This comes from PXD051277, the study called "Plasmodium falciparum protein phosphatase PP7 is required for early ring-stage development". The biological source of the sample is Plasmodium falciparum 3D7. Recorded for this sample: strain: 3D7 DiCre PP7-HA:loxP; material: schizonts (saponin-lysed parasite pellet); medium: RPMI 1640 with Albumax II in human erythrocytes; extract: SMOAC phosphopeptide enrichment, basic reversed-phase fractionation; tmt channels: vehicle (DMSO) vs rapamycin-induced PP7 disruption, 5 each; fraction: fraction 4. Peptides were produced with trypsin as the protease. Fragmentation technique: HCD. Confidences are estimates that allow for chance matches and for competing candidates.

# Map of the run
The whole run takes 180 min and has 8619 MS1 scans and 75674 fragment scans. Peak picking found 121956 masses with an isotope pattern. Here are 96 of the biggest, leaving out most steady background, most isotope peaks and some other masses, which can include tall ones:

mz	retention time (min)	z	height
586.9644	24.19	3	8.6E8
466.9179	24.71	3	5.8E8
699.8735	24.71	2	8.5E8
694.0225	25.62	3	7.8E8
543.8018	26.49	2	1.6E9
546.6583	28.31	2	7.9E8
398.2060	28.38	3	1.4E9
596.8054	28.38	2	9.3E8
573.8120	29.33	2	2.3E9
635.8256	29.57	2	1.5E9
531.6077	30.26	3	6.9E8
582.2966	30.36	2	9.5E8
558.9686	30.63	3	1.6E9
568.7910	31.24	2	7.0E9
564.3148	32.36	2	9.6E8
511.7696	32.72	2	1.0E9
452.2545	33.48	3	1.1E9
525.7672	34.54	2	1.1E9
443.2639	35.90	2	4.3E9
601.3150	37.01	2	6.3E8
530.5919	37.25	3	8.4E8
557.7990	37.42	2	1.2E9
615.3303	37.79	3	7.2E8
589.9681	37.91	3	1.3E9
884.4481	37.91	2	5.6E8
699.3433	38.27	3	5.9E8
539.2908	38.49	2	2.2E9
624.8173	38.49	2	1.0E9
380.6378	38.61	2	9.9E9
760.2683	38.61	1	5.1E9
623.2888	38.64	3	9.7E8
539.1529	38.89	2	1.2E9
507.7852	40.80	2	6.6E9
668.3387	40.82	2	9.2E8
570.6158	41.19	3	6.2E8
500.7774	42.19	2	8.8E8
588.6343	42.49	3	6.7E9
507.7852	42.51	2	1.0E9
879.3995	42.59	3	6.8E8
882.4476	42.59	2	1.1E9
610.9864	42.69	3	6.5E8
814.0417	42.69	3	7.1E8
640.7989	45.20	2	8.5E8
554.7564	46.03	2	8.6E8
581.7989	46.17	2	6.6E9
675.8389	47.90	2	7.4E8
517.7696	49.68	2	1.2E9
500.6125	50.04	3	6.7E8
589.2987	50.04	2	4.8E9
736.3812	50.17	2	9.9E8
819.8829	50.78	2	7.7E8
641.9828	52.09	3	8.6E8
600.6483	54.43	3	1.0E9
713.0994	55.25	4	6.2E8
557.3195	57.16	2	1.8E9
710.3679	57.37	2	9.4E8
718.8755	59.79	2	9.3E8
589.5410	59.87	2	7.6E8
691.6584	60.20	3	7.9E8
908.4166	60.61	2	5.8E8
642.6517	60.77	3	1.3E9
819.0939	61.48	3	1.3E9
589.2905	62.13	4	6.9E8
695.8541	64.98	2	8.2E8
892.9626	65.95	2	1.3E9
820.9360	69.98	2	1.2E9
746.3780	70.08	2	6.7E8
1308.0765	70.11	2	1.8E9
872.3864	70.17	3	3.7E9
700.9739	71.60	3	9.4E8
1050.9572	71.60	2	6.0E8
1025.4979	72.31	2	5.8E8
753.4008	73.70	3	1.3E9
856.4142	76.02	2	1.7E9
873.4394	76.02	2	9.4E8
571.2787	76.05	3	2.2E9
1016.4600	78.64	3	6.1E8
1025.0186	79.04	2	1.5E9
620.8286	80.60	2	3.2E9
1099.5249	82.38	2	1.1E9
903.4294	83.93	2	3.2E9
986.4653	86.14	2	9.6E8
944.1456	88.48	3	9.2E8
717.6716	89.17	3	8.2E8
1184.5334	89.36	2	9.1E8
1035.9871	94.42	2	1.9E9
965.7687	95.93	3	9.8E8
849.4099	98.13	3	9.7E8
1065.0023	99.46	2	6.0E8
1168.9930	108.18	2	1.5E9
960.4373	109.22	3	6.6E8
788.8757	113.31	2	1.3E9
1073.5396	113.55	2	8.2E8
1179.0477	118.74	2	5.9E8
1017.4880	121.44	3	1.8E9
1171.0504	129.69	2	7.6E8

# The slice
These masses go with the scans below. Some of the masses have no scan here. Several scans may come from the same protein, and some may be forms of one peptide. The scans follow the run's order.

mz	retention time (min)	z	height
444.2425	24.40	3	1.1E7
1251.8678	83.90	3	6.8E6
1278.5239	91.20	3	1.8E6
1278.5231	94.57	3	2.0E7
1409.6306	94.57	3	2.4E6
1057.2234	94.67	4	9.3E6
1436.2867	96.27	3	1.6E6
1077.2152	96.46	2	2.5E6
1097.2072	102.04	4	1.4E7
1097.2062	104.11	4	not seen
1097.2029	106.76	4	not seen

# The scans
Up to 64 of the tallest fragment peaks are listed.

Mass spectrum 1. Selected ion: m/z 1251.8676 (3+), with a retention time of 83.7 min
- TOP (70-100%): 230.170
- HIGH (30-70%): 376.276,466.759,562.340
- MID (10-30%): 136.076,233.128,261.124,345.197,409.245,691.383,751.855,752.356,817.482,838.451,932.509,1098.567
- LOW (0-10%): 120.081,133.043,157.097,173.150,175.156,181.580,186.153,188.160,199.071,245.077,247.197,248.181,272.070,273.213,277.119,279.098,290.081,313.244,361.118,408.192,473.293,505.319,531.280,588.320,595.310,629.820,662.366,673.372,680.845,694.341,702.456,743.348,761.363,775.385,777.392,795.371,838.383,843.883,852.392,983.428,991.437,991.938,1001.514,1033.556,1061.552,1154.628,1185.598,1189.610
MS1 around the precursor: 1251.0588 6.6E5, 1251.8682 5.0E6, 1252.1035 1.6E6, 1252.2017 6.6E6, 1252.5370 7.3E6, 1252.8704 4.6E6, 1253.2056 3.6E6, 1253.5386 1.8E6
Explained peaks: 120.081: immonium F | 133.043: immonium C(cam) | 136.076: immonium Y | 230.170: whole tag | 233.128: int PY-CO | 245.077: int DE | 261.124: int PY | 272.070: int EC(cam)-H2O | 277.119: int FE | 279.098: int YD | 290.081: int EC(cam) | 345.197: b1 | 361.118: int C(cam)EA | 376.276: y1 | 408.192: int PYF | 409.245: b3++ | 466.759: b4++ | 473.293: int K(tmt)D | 505.319: y2 | 531.280: b5++ | 562.340: y3 | 588.320: int K(tmt)DD | 595.310: b6++ | 629.820: b7-H3PO4++ | 673.372: y4-H2O | 691.383: y4 | 694.341: b8-H3PO4++ | 702.456: b2 | 751.855: b9-H3PO4++ | 752.356: b9-H3PO4++ 13C | 795.371: b10-H3PO4++ | 817.482: b3 | 838.451: y5 | 852.392: b11-H3PO4++ | 932.509: b4 | 991.437: b13-H3PO4++ | 991.938: b13-H3PO4++ 13C | 1001.514: y6 | 1033.556: a5 | 1061.552: b5 | 1098.567: y7 | 1185.598: y8 | 1189.610: b6
Candidates, best first:
1) (tmt)-DK(tmt)DDEQS(ph)EDSNYDEC(cam)EASPYFEGEK(tmt) - 99%
Protein: EF-hand calcium-binding domain-containing protein, putative (PF3D7_1025000, Q8IJF4)

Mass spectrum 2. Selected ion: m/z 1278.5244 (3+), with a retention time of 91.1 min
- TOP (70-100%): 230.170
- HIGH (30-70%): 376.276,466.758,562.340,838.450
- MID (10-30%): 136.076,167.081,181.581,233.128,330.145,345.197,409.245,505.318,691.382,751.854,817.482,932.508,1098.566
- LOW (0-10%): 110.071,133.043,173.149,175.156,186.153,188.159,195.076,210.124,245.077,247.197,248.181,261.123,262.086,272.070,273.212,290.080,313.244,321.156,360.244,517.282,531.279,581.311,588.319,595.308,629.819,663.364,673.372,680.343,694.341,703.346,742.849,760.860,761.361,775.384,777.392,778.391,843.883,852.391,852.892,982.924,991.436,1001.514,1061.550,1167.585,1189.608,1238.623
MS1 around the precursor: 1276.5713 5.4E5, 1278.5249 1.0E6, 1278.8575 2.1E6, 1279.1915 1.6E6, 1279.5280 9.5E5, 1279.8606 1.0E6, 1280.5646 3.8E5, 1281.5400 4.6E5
Relative to scan 1, this peptide measures about 79.97 Da heavier. Recurring here: scan 1's b6++, y1, y2, y3, y4, y5, y6 and y7.
Explained peaks: 133.043: immonium C(cam) | 136.076: immonium Y | 230.170: whole tag | 233.128: int PY-CO | 245.077: int DE | 261.123: int PY | 262.086: int EC(cam)-CO | 272.070: int EC(cam)-H2O | 290.080: int EC(cam) | 345.197: b1 | 376.276: y1 | 409.245: b3++ | 466.758: b4++ | 505.318: y2 | 531.279: b5++ | 562.340: y3 | 588.319: int K(tmt)DD | 595.308: b6++ | 629.819: b7-H3PO4++ | 673.372: y4-H2O | 691.382: y4 | 694.341: b8-H3PO4++ | 751.854: b9-H3PO4++ | 817.482: b3 | 838.450: y5 | 852.391: b11-H3PO4++ | 852.892: b11-H3PO4++ 13C | 932.508: b4 | 991.436: b13-H3PO4++ | 1001.514: y6 | 1061.550: b5 | 1098.566: y7 | 1167.585: y8-H3PO4 | 1189.608: b6 | 1238.623: y9-H3PO4
Candidates, best first:
1) (tmt)-DK(tmt)DDEQS(ph)EDSNYDEC(cam)EAS(ph)PYFEGEK(tmt) - 90%
2) (tmt)-DK(tmt)DDEQSEDS(ph)NYDEC(cam)EAS(ph)PYFEGEK(tmt) - 5%
Positional isomers that this scan does not fully resolve.
Protein: EF-hand calcium-binding domain-containing protein, putative (PF3D7_1025000, Q8IJF4)

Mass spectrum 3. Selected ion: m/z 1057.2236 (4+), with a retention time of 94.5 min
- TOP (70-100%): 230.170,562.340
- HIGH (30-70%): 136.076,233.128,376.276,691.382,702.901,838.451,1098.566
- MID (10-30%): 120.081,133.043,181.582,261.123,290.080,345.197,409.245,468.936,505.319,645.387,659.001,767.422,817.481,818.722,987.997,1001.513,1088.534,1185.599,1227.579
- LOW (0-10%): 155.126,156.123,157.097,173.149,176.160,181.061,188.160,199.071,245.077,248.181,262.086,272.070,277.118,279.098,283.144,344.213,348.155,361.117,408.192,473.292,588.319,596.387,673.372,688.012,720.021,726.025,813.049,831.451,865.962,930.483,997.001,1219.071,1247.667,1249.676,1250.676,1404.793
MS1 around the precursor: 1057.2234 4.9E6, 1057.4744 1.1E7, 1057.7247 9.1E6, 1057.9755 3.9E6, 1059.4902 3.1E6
Against scan 2, this peptide measures about 392.31 Da heavier. Shared peaks include that scan's b3++, y1, y2, y3, y4, y5, y6 and y7.
Explained peaks: 120.081: immonium F | 133.043: immonium C(cam) | 136.076: immonium Y | 230.170: whole tag | 233.128: int PY-CO | 245.077: int DE | 261.123: int PY | 262.086: int EC(cam)-CO | 272.070: int EC(cam)-H2O | 277.118: int FE | 279.098: int YD | 290.080: int EC(cam) | 345.197: b1 | 348.155: int SPY | 361.117: int C(cam)EA | 376.276: y1 | 408.192: int PYF | 409.245: b3++ | 468.936: b6+++ | 473.292: int K(tmt)D | 505.319: y2 | 562.340: y3 | 588.319: int DK(tmt)D | 645.387: b5++ | 673.372: y4-H2O | 691.382: y4 | 702.901: b6++ | 767.422: b7++ | 817.481: b3 | 831.451: b8++ | 838.451: y5 | 865.962: b9-H3PO4++ | 930.483: b10-H3PO4++ | 987.997: b11-H3PO4++ | 1001.513: y6 | 1088.534: b13-H3PO4++ | 1098.566: y7 | 1185.599: y8 | 1227.579: b15-H3PO4++ | 1404.793: b6
Candidates, best first:
1) (tmt)-DK(tmt)DK(tmt)DDEQS(ph)EDSNYDEC(cam)EASPYFEGEK(tmt) - 95%
Protein: EF-hand calcium-binding domain-containing protein, putative (PF3D7_1025000, Q8IJF4)

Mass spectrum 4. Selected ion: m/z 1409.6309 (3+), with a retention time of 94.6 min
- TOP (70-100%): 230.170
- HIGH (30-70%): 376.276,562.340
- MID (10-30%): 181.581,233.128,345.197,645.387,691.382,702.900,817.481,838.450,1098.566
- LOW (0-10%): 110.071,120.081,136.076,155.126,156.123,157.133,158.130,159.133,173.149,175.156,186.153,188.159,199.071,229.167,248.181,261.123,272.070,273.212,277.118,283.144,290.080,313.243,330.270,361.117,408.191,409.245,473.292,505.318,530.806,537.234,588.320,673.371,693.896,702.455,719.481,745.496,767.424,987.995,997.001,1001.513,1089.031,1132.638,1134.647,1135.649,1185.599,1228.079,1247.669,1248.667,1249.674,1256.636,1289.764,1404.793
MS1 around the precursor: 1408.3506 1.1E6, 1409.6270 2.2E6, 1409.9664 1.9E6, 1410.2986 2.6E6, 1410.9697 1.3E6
Explained peaks: 120.081: immonium F | 136.076: immonium Y | 230.170: whole tag | 233.128: int PY-CO | 261.123: int PY | 272.070: int EC(cam)-H2O | 277.118: int FE | 290.080: int EC(cam) | 345.197: b1 | 361.117: int C(cam)EA | 376.276: y1 | 408.191: int PYF | 409.245: b3++ | 473.292: int K(tmt)D | 505.318: y2 | 537.234: int PYFE | 562.340: y3 | 588.320: int DK(tmt)D | 645.387: b5++ | 673.371: y4-H2O | 691.382: y4 | 693.896: b6-H2O++ | 702.455: b2 | 702.900: b6++ | 767.424: b7++ | 817.481: b3 | 838.450: y5 | 987.995: b11-H3PO4++ | 1001.513: y6 | 1098.566: y7 | 1185.599: y8 | 1256.636: y9 | 1289.764: b5 | 1404.793: b6
Candidates, best first:
1) (tmt)-DK(tmt)DK(tmt)DDEQS(ph)EDSNYDEC(cam)EASPYFEGEK(tmt) isolated at M+1 - 45%
2) (tmt)-DK(tmt)DK(tmt)DDEQSEDS(ph)NYDEC(cam)EASPYFEGEK(tmt) isolated at M+1 - 30%
3) (tmt)-DK(tmt)DK(tmt)DDEQSEDSNY(ph)DEC(cam)EASPYFEGEK(tmt) isolated at M+1 - 10%
4) (tmt)-DK(tmt)DK(tmt)DDEQSEDS(ph)N(deam)YDEC(cam)EASPYFEGEK(tmt) - 5%
Protein: EF-hand calcium-binding domain-containing protein, putative (PF3D7_1025000, Q8IJF4)

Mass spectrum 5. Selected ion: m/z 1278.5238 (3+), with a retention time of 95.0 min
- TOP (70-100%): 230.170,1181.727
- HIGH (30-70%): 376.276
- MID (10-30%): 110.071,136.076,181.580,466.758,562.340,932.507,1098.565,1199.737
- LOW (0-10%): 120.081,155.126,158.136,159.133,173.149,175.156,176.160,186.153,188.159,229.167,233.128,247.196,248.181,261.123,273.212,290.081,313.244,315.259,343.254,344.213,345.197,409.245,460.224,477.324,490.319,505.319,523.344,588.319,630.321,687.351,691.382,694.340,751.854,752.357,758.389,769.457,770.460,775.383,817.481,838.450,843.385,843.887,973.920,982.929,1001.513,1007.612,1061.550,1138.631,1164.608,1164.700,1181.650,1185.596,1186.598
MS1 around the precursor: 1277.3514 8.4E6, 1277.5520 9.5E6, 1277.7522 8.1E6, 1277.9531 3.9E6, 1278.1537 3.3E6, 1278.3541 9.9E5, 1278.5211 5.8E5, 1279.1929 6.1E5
Explained peaks: 120.081: immonium F | 136.076: immonium Y | 230.170: whole tag | 345.197: b1 | 376.276: y1 | 409.245: b3++ | 466.758: b4++ | 505.319: y2 | 562.340: y3 | 588.319: int K(tmt)DD | 691.382: y4 | 694.340: b8-H3PO4++ | 751.854: b9-H3PO4++ | 752.357: b9-H3PO4++ 13C | 817.481: b3 | 838.450: y5 | 932.507: b4 | 1001.513: y6 | 1061.550: b5 | 1098.565: y7 | 1185.596: y8 | 1186.598: y8 13C
Candidates, best first:
1) (tmt)-DK(tmt)DDEQS(ph)EDS(ph)NYDEC(cam)EASPYFEGEK(tmt) - 45%
2) (tmt)-DK(tmt)DDEQS(ph)EDSNY(ph)DEC(cam)EASPYFEGEK(tmt) - 40%
3) (tmt)-DK(tmt)DDEQS(ph)EDSNYDEC(cam)EAS(ph)PYFEGEK(tmt) - 10%
Positional isomers that this scan does not fully resolve.
Protein: EF-hand calcium-binding domain-containing protein, putative (PF3D7_1025000, Q8IJF4)

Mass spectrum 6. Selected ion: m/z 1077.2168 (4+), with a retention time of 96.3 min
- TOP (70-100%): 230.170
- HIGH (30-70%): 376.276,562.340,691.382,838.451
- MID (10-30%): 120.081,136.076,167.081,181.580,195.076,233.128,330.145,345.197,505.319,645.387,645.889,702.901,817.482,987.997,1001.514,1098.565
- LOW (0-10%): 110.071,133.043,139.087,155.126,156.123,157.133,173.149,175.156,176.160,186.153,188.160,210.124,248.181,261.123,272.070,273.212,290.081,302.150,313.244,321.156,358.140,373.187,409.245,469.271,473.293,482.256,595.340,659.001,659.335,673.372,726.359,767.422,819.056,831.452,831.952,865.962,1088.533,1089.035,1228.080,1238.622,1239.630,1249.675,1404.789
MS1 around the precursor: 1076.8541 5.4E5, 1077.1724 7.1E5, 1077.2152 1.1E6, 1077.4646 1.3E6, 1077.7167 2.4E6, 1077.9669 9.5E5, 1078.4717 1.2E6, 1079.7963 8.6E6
Relative to scan 3, the neutral mass is about 79.97 Da heavier. Shared peaks include scan 3's b8++, y1, y2, y3, y4, y5, y6 and y7.
Explained peaks: 120.081: immonium F | 133.043: immonium C(cam) | 136.076: immonium Y | 230.170: whole tag | 233.128: int PY-CO | 261.123: int PY | 272.070: int EC(cam)-H2O | 290.081: int EC(cam) | 345.197: b1 | 376.276: y1 | 409.245: b3++ | 473.293: int K(tmt)D | 505.319: y2 | 562.340: y3 | 645.387: b5++ | 645.889: b5++ 13C | 673.372: y4-H2O | 691.382: y4 | 702.901: b6++ | 767.422: b7++ | 817.482: b3 | 831.452: b8++ | 831.952: b8++ 13C | 838.451: y5 | 865.962: b9-H3PO4++ | 987.997: b11-H3PO4++ | 1001.514: y6 | 1088.533: b13-H3PO4++ | 1089.035: b13-H3PO4++ 13C | 1098.565: y7 | 1238.622: y9-H3PO4 | 1239.630: y9-H3PO4 13C | 1404.789: b6
Candidates, best first:
1) (tmt)-DK(tmt)DK(tmt)DDEQS(ph)EDSNYDEC(cam)EAS(ph)PYFEGEK(tmt) - 95%
Protein: EF-hand calcium-binding domain-containing protein, putative (PF3D7_1025000, Q8IJF4)

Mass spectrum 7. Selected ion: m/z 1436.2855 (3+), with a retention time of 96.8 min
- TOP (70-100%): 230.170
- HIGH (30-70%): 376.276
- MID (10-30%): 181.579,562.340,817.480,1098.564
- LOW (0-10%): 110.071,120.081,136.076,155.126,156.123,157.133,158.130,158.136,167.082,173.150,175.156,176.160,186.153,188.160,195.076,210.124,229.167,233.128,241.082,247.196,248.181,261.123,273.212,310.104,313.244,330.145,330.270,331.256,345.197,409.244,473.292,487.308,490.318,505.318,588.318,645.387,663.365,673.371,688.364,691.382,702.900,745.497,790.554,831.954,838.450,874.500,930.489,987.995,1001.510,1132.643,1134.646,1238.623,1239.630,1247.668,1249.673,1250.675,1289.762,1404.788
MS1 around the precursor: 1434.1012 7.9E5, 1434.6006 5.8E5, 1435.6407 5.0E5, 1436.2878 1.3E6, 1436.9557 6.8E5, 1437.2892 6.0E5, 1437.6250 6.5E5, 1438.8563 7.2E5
Explained peaks: 120.081: immonium F | 136.076: immonium Y | 230.170: whole tag | 345.197: b1 | 376.276: y1 | 409.244: b3++ | 487.308: y2-H2O | 505.318: y2 | 562.340: y3 | 588.318: int DK(tmt)D | 645.387: b5++ | 673.371: y4-H2O | 691.382: y4 | 702.900: b6++ | 817.480: b3 | 838.450: y5 | 930.489: b10-H3PO4++ | 987.995: b11-H3PO4++ | 1001.510: y6 | 1098.564: y7 | 1238.623: y9-H3PO4 | 1239.630: y9-H3PO4 13C | 1289.762: b5 | 1404.788: b6
Candidates, best first:
1) (tmt)-DK(tmt)DK(tmt)DDEQS(ph)EDSNYDEC(cam)EAS(ph)PYFEGEK(tmt) isolated at M+1 - 80%
2) (tmt)-DK(tmt)DK(tmt)DDEQSEDS(ph)NYDEC(cam)EAS(ph)PYFEGEK(tmt) isolated at M+1 - 5%
Positional isomers that this scan does not fully resolve.
Protein: EF-hand calcium-binding domain-containing protein, putative (PF3D7_1025000, Q8IJF4)

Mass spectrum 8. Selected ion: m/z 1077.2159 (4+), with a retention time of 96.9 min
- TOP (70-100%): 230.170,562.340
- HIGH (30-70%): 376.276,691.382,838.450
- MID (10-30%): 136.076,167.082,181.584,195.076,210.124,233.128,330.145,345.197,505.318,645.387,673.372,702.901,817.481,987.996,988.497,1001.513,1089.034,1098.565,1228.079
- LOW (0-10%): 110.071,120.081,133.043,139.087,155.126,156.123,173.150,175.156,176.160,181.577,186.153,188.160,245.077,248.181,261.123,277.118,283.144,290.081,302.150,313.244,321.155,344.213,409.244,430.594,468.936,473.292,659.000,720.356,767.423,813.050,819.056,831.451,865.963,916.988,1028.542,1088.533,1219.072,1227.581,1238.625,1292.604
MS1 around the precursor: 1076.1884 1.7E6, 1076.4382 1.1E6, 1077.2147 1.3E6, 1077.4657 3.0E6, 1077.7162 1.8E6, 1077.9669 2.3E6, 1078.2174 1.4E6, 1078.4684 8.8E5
The same precursor as scan 6. Recurring here: that scan's b8++, y1, y2, y3, y4, y5, y6 and y7.
Explained peaks: 120.081: immonium F | 133.043: immonium C(cam) | 136.076: immonium Y | 230.170: whole tag | 233.128: int PY-CO | 245.077: int DE | 261.123: int PY | 277.118: int FE | 290.081: int EC(cam) | 345.197: b1 | 376.276: y1 | 409.244: b3++ | 430.594: b5+++ | 468.936: b6+++ | 473.292: int K(tmt)D | 505.318: y2 | 562.340: y3 | 645.387: b5++ | 673.372: y4-H2O | 691.382: y4 | 702.901: b6++ | 767.423: b7++ | 817.481: b3 | 831.451: b8++ | 838.450: y5 | 865.963: b9-H3PO4++ | 987.996: b11-H3PO4++ | 988.497: b11-H3PO4++ 13C | 1001.513: y6 | 1088.533: b13-H3PO4++ | 1089.034: b13-H3PO4++ 13C | 1098.565: y7 | 1227.581: b15-H3PO4++ | 1228.079: b15-H3PO4++ 13C | 1238.625: y9-H3PO4
Candidates, best first:
1) (tmt)-DK(tmt)DK(tmt)DDEQS(ph)EDSNYDEC(cam)EAS(ph)PYFEGEK(tmt) - 95%
Protein: EF-hand calcium-binding domain-containing protein, putative (PF3D7_1025000, Q8IJF4)

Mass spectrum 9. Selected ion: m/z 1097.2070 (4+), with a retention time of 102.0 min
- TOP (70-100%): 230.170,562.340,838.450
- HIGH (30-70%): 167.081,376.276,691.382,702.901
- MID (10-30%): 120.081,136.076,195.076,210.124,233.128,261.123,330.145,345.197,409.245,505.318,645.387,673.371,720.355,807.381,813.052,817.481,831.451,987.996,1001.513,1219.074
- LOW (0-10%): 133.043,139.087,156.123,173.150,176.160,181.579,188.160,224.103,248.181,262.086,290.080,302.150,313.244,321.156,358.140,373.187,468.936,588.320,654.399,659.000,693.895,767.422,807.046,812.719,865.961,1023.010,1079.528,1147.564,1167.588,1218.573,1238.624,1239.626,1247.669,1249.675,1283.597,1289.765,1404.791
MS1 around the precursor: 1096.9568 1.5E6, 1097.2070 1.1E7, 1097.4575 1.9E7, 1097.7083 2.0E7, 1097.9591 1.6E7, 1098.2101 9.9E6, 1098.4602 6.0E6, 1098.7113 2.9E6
Relative to scan 6, the neutral mass is about 79.96 Da heavier. Shared peaks include that scan's b7++, b8++, y1, y2, y3, y4, y5 and y6.
Explained peaks: 120.081: immonium F | 133.043: immonium C(cam) | 136.076: immonium Y | 230.170: whole tag | 233.128: int PY-CO | 261.123: int PY | 262.086: int EC(cam)-CO | 290.080: int EC(cam) | 345.197: b1 | 376.276: y1 | 409.245: b3++ | 468.936: b6+++ | 505.318: y2 | 562.340: y3 | 588.320: int DK(tmt)D | 645.387: b5++ | 673.371: y4-H2O | 691.382: y4 | 693.895: b6-H2O++ | 702.901: b6++ | 767.422: b7++ | 817.481: b3 | 831.451: b8++ | 838.450: y5 | 865.961: b9-H3PO4++ | 987.996: b11-H3PO4++ | 1001.513: y6 | 1167.588: y8-H3PO4 | 1238.624: y9-H3PO4 | 1239.626: y9-H3PO4 13C | 1289.765: b5 | 1404.791: b6
Candidates, best first:
1) (tmt)-DK(tmt)DK(tmt)DDEQS(ph)EDS(ph)NYDEC(cam)EAS(ph)PYFEGEK(tmt) - 60%
2) (tmt)-DK(tmt)DK(tmt)DDEQS(ph)EDSNY(ph)DEC(cam)EAS(ph)PYFEGEK(tmt) - 35%
Positional isomers that this scan does not fully resolve.
Protein: EF-hand calcium-binding domain-containing protein, putative (PF3D7_1025000, Q8IJF4)

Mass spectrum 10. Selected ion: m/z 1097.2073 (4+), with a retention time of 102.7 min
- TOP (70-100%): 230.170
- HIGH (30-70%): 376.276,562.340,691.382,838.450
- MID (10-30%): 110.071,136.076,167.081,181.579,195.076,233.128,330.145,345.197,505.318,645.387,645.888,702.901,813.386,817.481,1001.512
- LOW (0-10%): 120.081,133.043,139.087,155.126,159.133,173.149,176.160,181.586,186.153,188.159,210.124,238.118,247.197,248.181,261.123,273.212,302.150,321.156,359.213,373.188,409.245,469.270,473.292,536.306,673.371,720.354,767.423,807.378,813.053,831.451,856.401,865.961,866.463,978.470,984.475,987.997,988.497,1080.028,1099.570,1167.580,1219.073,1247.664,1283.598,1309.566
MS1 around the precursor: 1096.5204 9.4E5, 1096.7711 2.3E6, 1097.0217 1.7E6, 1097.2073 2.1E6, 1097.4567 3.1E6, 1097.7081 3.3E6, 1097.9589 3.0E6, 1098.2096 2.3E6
Compared with scan 6, this peptide measures about 79.96 Da heavier. Shared peaks include scan 6's b7++, b8++, y1, y2, y3, y4, y5 and y6.
Explained peaks: 120.081: immonium F | 133.043: immonium C(cam) | 136.076: immonium Y | 230.170: whole tag | 233.128: int PY-CO | 261.123: int PY | 345.197: b1 | 376.276: y1 | 409.245: b3++ | 473.292: int K(tmt)D | 505.318: y2 | 562.340: y3 | 645.387: b5++ | 645.888: b5++ 13C | 673.371: y4-H2O | 691.382: y4 | 702.901: b6++ | 767.423: b7++ | 817.481: b3 | 831.451: b8++ | 838.450: y5 | 865.961: b9-H3PO4++ | 866.463: b9-H3PO4++ 13C | 987.997: b11-H3PO4++ | 988.497: b11-H3PO4++ 13C | 1001.512: y6 | 1167.580: y8-H3PO4
Candidates, best first:
1) (tmt)-DK(tmt)DK(tmt)DDEQS(ph)EDS(ph)NYDEC(cam)EAS(ph)PYFEGEK(tmt) - 60%
2) (tmt)-DK(tmt)DK(tmt)DDEQS(ph)EDSNY(ph)DEC(cam)EAS(ph)PYFEGEK(tmt) - 30%
Positional isomers that this scan does not fully resolve.
Protein: EF-hand calcium-binding domain-containing protein, putative (PF3D7_1025000, Q8IJF4)

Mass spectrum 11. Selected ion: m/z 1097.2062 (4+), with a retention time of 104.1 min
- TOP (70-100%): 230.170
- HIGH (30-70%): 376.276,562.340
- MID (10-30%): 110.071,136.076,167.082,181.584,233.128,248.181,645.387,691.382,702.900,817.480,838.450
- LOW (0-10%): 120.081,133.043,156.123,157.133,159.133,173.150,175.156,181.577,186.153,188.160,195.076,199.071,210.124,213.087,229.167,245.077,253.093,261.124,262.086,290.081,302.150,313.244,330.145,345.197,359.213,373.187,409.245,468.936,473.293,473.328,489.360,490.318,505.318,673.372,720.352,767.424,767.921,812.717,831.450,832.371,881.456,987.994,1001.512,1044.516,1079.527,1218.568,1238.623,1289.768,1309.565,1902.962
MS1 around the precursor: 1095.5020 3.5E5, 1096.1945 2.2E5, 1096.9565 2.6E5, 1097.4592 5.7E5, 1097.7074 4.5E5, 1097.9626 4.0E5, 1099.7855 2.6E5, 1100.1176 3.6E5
Against scan 6, the neutral mass is about 79.96 Da heavier. Shared peaks include scan 6's b7++, b8++, y1, y2, y3, y4, y5 and y6.
Explained peaks: 120.081: immonium F | 133.043: immonium C(cam) | 136.076: immonium Y | 230.170: whole tag | 233.128: int PY-CO | 245.077: int DE | 261.124: int PY | 262.086: int EC(cam)-CO | 290.081: int EC(cam) | 345.197: b1 | 376.276: y1 | 409.245: b3++ | 468.936: b6+++ | 473.293: int K(tmt)D | 505.318: y2 | 562.340: y3 | 645.387: b5++ | 673.372: y4-H2O | 691.382: y4 | 702.900: b6++ | 767.424: b7++ | 767.921: b7++ 13C | 817.480: b3 | 831.450: b8++ | 838.450: y5 | 987.994: b11-H3PO4++ | 1001.512: y6 | 1238.623: y9-H3PO4 | 1289.768: b5
Candidates, best first:
1) (tmt)-DK(tmt)DK(tmt)DDEQS(ph)EDS(ph)NYDEC(cam)EAS(ph)PYFEGEK(tmt) - 60%
2) (tmt)-DK(tmt)DK(tmt)DDEQS(ph)EDSNY(ph)DEC(cam)EAS(ph)PYFEGEK(tmt) - 35%
Positional isomers that this scan does not fully resolve.
Protein: EF-hand calcium-binding domain-containing protein, putative (PF3D7_1025000, Q8IJF4)

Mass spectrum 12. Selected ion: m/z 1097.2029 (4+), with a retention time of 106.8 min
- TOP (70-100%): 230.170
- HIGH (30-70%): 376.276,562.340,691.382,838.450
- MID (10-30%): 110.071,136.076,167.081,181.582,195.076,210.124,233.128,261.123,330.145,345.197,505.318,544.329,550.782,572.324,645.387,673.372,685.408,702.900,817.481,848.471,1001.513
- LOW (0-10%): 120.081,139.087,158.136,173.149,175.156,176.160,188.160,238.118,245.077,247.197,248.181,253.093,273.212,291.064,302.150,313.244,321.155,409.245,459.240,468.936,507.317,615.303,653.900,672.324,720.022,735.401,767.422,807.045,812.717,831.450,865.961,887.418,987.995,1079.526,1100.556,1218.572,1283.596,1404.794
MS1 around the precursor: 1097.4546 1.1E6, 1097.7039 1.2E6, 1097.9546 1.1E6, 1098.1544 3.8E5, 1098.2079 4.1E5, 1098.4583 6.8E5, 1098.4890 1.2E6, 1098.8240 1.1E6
Compared with scan 6, this peptide measures about 79.94 Da heavier. Recurring here: scan 6's b7++, b8++, y1, y2, y3, y4, y5 and y6.
Explained peaks: 120.081: immonium F | 136.076: immonium Y | 230.170: whole tag | 233.128: int PY-CO | 245.077: int DE | 261.123: int PY | 345.197: b1 | 376.276: y1 | 409.245: b3++ | 468.936: b6+++ | 505.318: y2 | 544.329: y3-H2O | 562.340: y3 | 645.387: b5++ | 673.372: y4-H2O | 691.382: y4 | 702.900: b6++ | 767.422: b7++ | 817.481: b3 | 831.450: b8++ | 838.450: y5 | 865.961: b9-H3PO4++ | 987.995: b11-H3PO4++ | 1001.513: y6 | 1404.794: b6
Candidates, best first:
1) (tmt)-DK(tmt)DK(tmt)DDEQS(ph)EDS(ph)NYDEC(cam)EAS(ph)PYFEGEK(tmt) - 55%
2) (tmt)-DK(tmt)DK(tmt)DDEQS(ph)EDSNY(ph)DEC(cam)EAS(ph)PYFEGEK(tmt) - 30%
3) (tmt)-DK(tmt)DK(tmt)DDEQS(ph)EDS(ph)NY(ph)DEC(cam)EASPYFEGEK(tmt) - 10%
Positional isomers that this scan does not fully resolve.
Protein: EF-hand calcium-binding domain-containing protein, putative (PF3D7_1025000, Q8IJF4)

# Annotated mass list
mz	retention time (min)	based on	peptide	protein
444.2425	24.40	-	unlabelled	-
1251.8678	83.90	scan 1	(tmt)-DK(tmt)DDEQS(ph)EDSNYDEC(cam)EASPYFEGEK(tmt)	EF-hand calcium-binding domain-containing protein, putative (Q8IJF4)
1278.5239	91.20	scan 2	(tmt)-DK(tmt)DDEQS(ph)EDSNYDEC(cam)EAS(ph)PYFEGEK(tmt) (site uncertain)	EF-hand calcium-binding domain-containing protein, putative (Q8IJF4)
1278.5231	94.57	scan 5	(tmt)-DK(tmt)DDEQS(ph)EDS(ph)NYDEC(cam)EASPYFEGEK(tmt) (site uncertain)	EF-hand calcium-binding domain-containing protein, putative (Q8IJF4)
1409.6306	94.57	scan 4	(tmt)-DK(tmt)DK(tmt)DDEQS(ph)EDSNYDEC(cam)EASPYFEGEK(tmt) isolated at M+1 (modification uncertain)	EF-hand calcium-binding domain-containing protein, putative (Q8IJF4)
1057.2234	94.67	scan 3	(tmt)-DK(tmt)DK(tmt)DDEQS(ph)EDSNYDEC(cam)EASPYFEGEK(tmt)	EF-hand calcium-binding domain-containing protein, putative (Q8IJF4)
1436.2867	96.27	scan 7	(tmt)-DK(tmt)DK(tmt)DDEQS(ph)EDSNYDEC(cam)EAS(ph)PYFEGEK(tmt) isolated at M+1 (site uncertain)	EF-hand calcium-binding domain-containing protein, putative (Q8IJF4)
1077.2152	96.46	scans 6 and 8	(tmt)-DK(tmt)DK(tmt)DDEQS(ph)EDSNYDEC(cam)EAS(ph)PYFEGEK(tmt)	EF-hand calcium-binding domain-containing protein, putative (Q8IJF4)
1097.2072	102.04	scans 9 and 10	(tmt)-DK(tmt)DK(tmt)DDEQS(ph)EDS(ph)NYDEC(cam)EAS(ph)PYFEGEK(tmt) (site uncertain)	EF-hand calcium-binding domain-containing protein, putative (Q8IJF4)
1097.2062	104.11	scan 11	(tmt)-DK(tmt)DK(tmt)DDEQS(ph)EDS(ph)NYDEC(cam)EAS(ph)PYFEGEK(tmt) (site uncertain)	EF-hand calcium-binding domain-containing protein, putative (Q8IJF4)
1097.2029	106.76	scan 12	(tmt)-DK(tmt)DK(tmt)DDEQS(ph)EDS(ph)NYDEC(cam)EAS(ph)PYFEGEK(tmt) (site uncertain)	EF-hand calcium-binding domain-containing protein, putative (Q8IJF4)

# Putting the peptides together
- Scans 1, 2, 3, 4, 5, 6, 7, 8, 9, 10, 11 and 12: 2 peptides of EF-hand calcium-binding domain-containing protein, putative (PF3D7_1025000, Q8IJF4). These scans cover residues 464-490 of its 980 residues.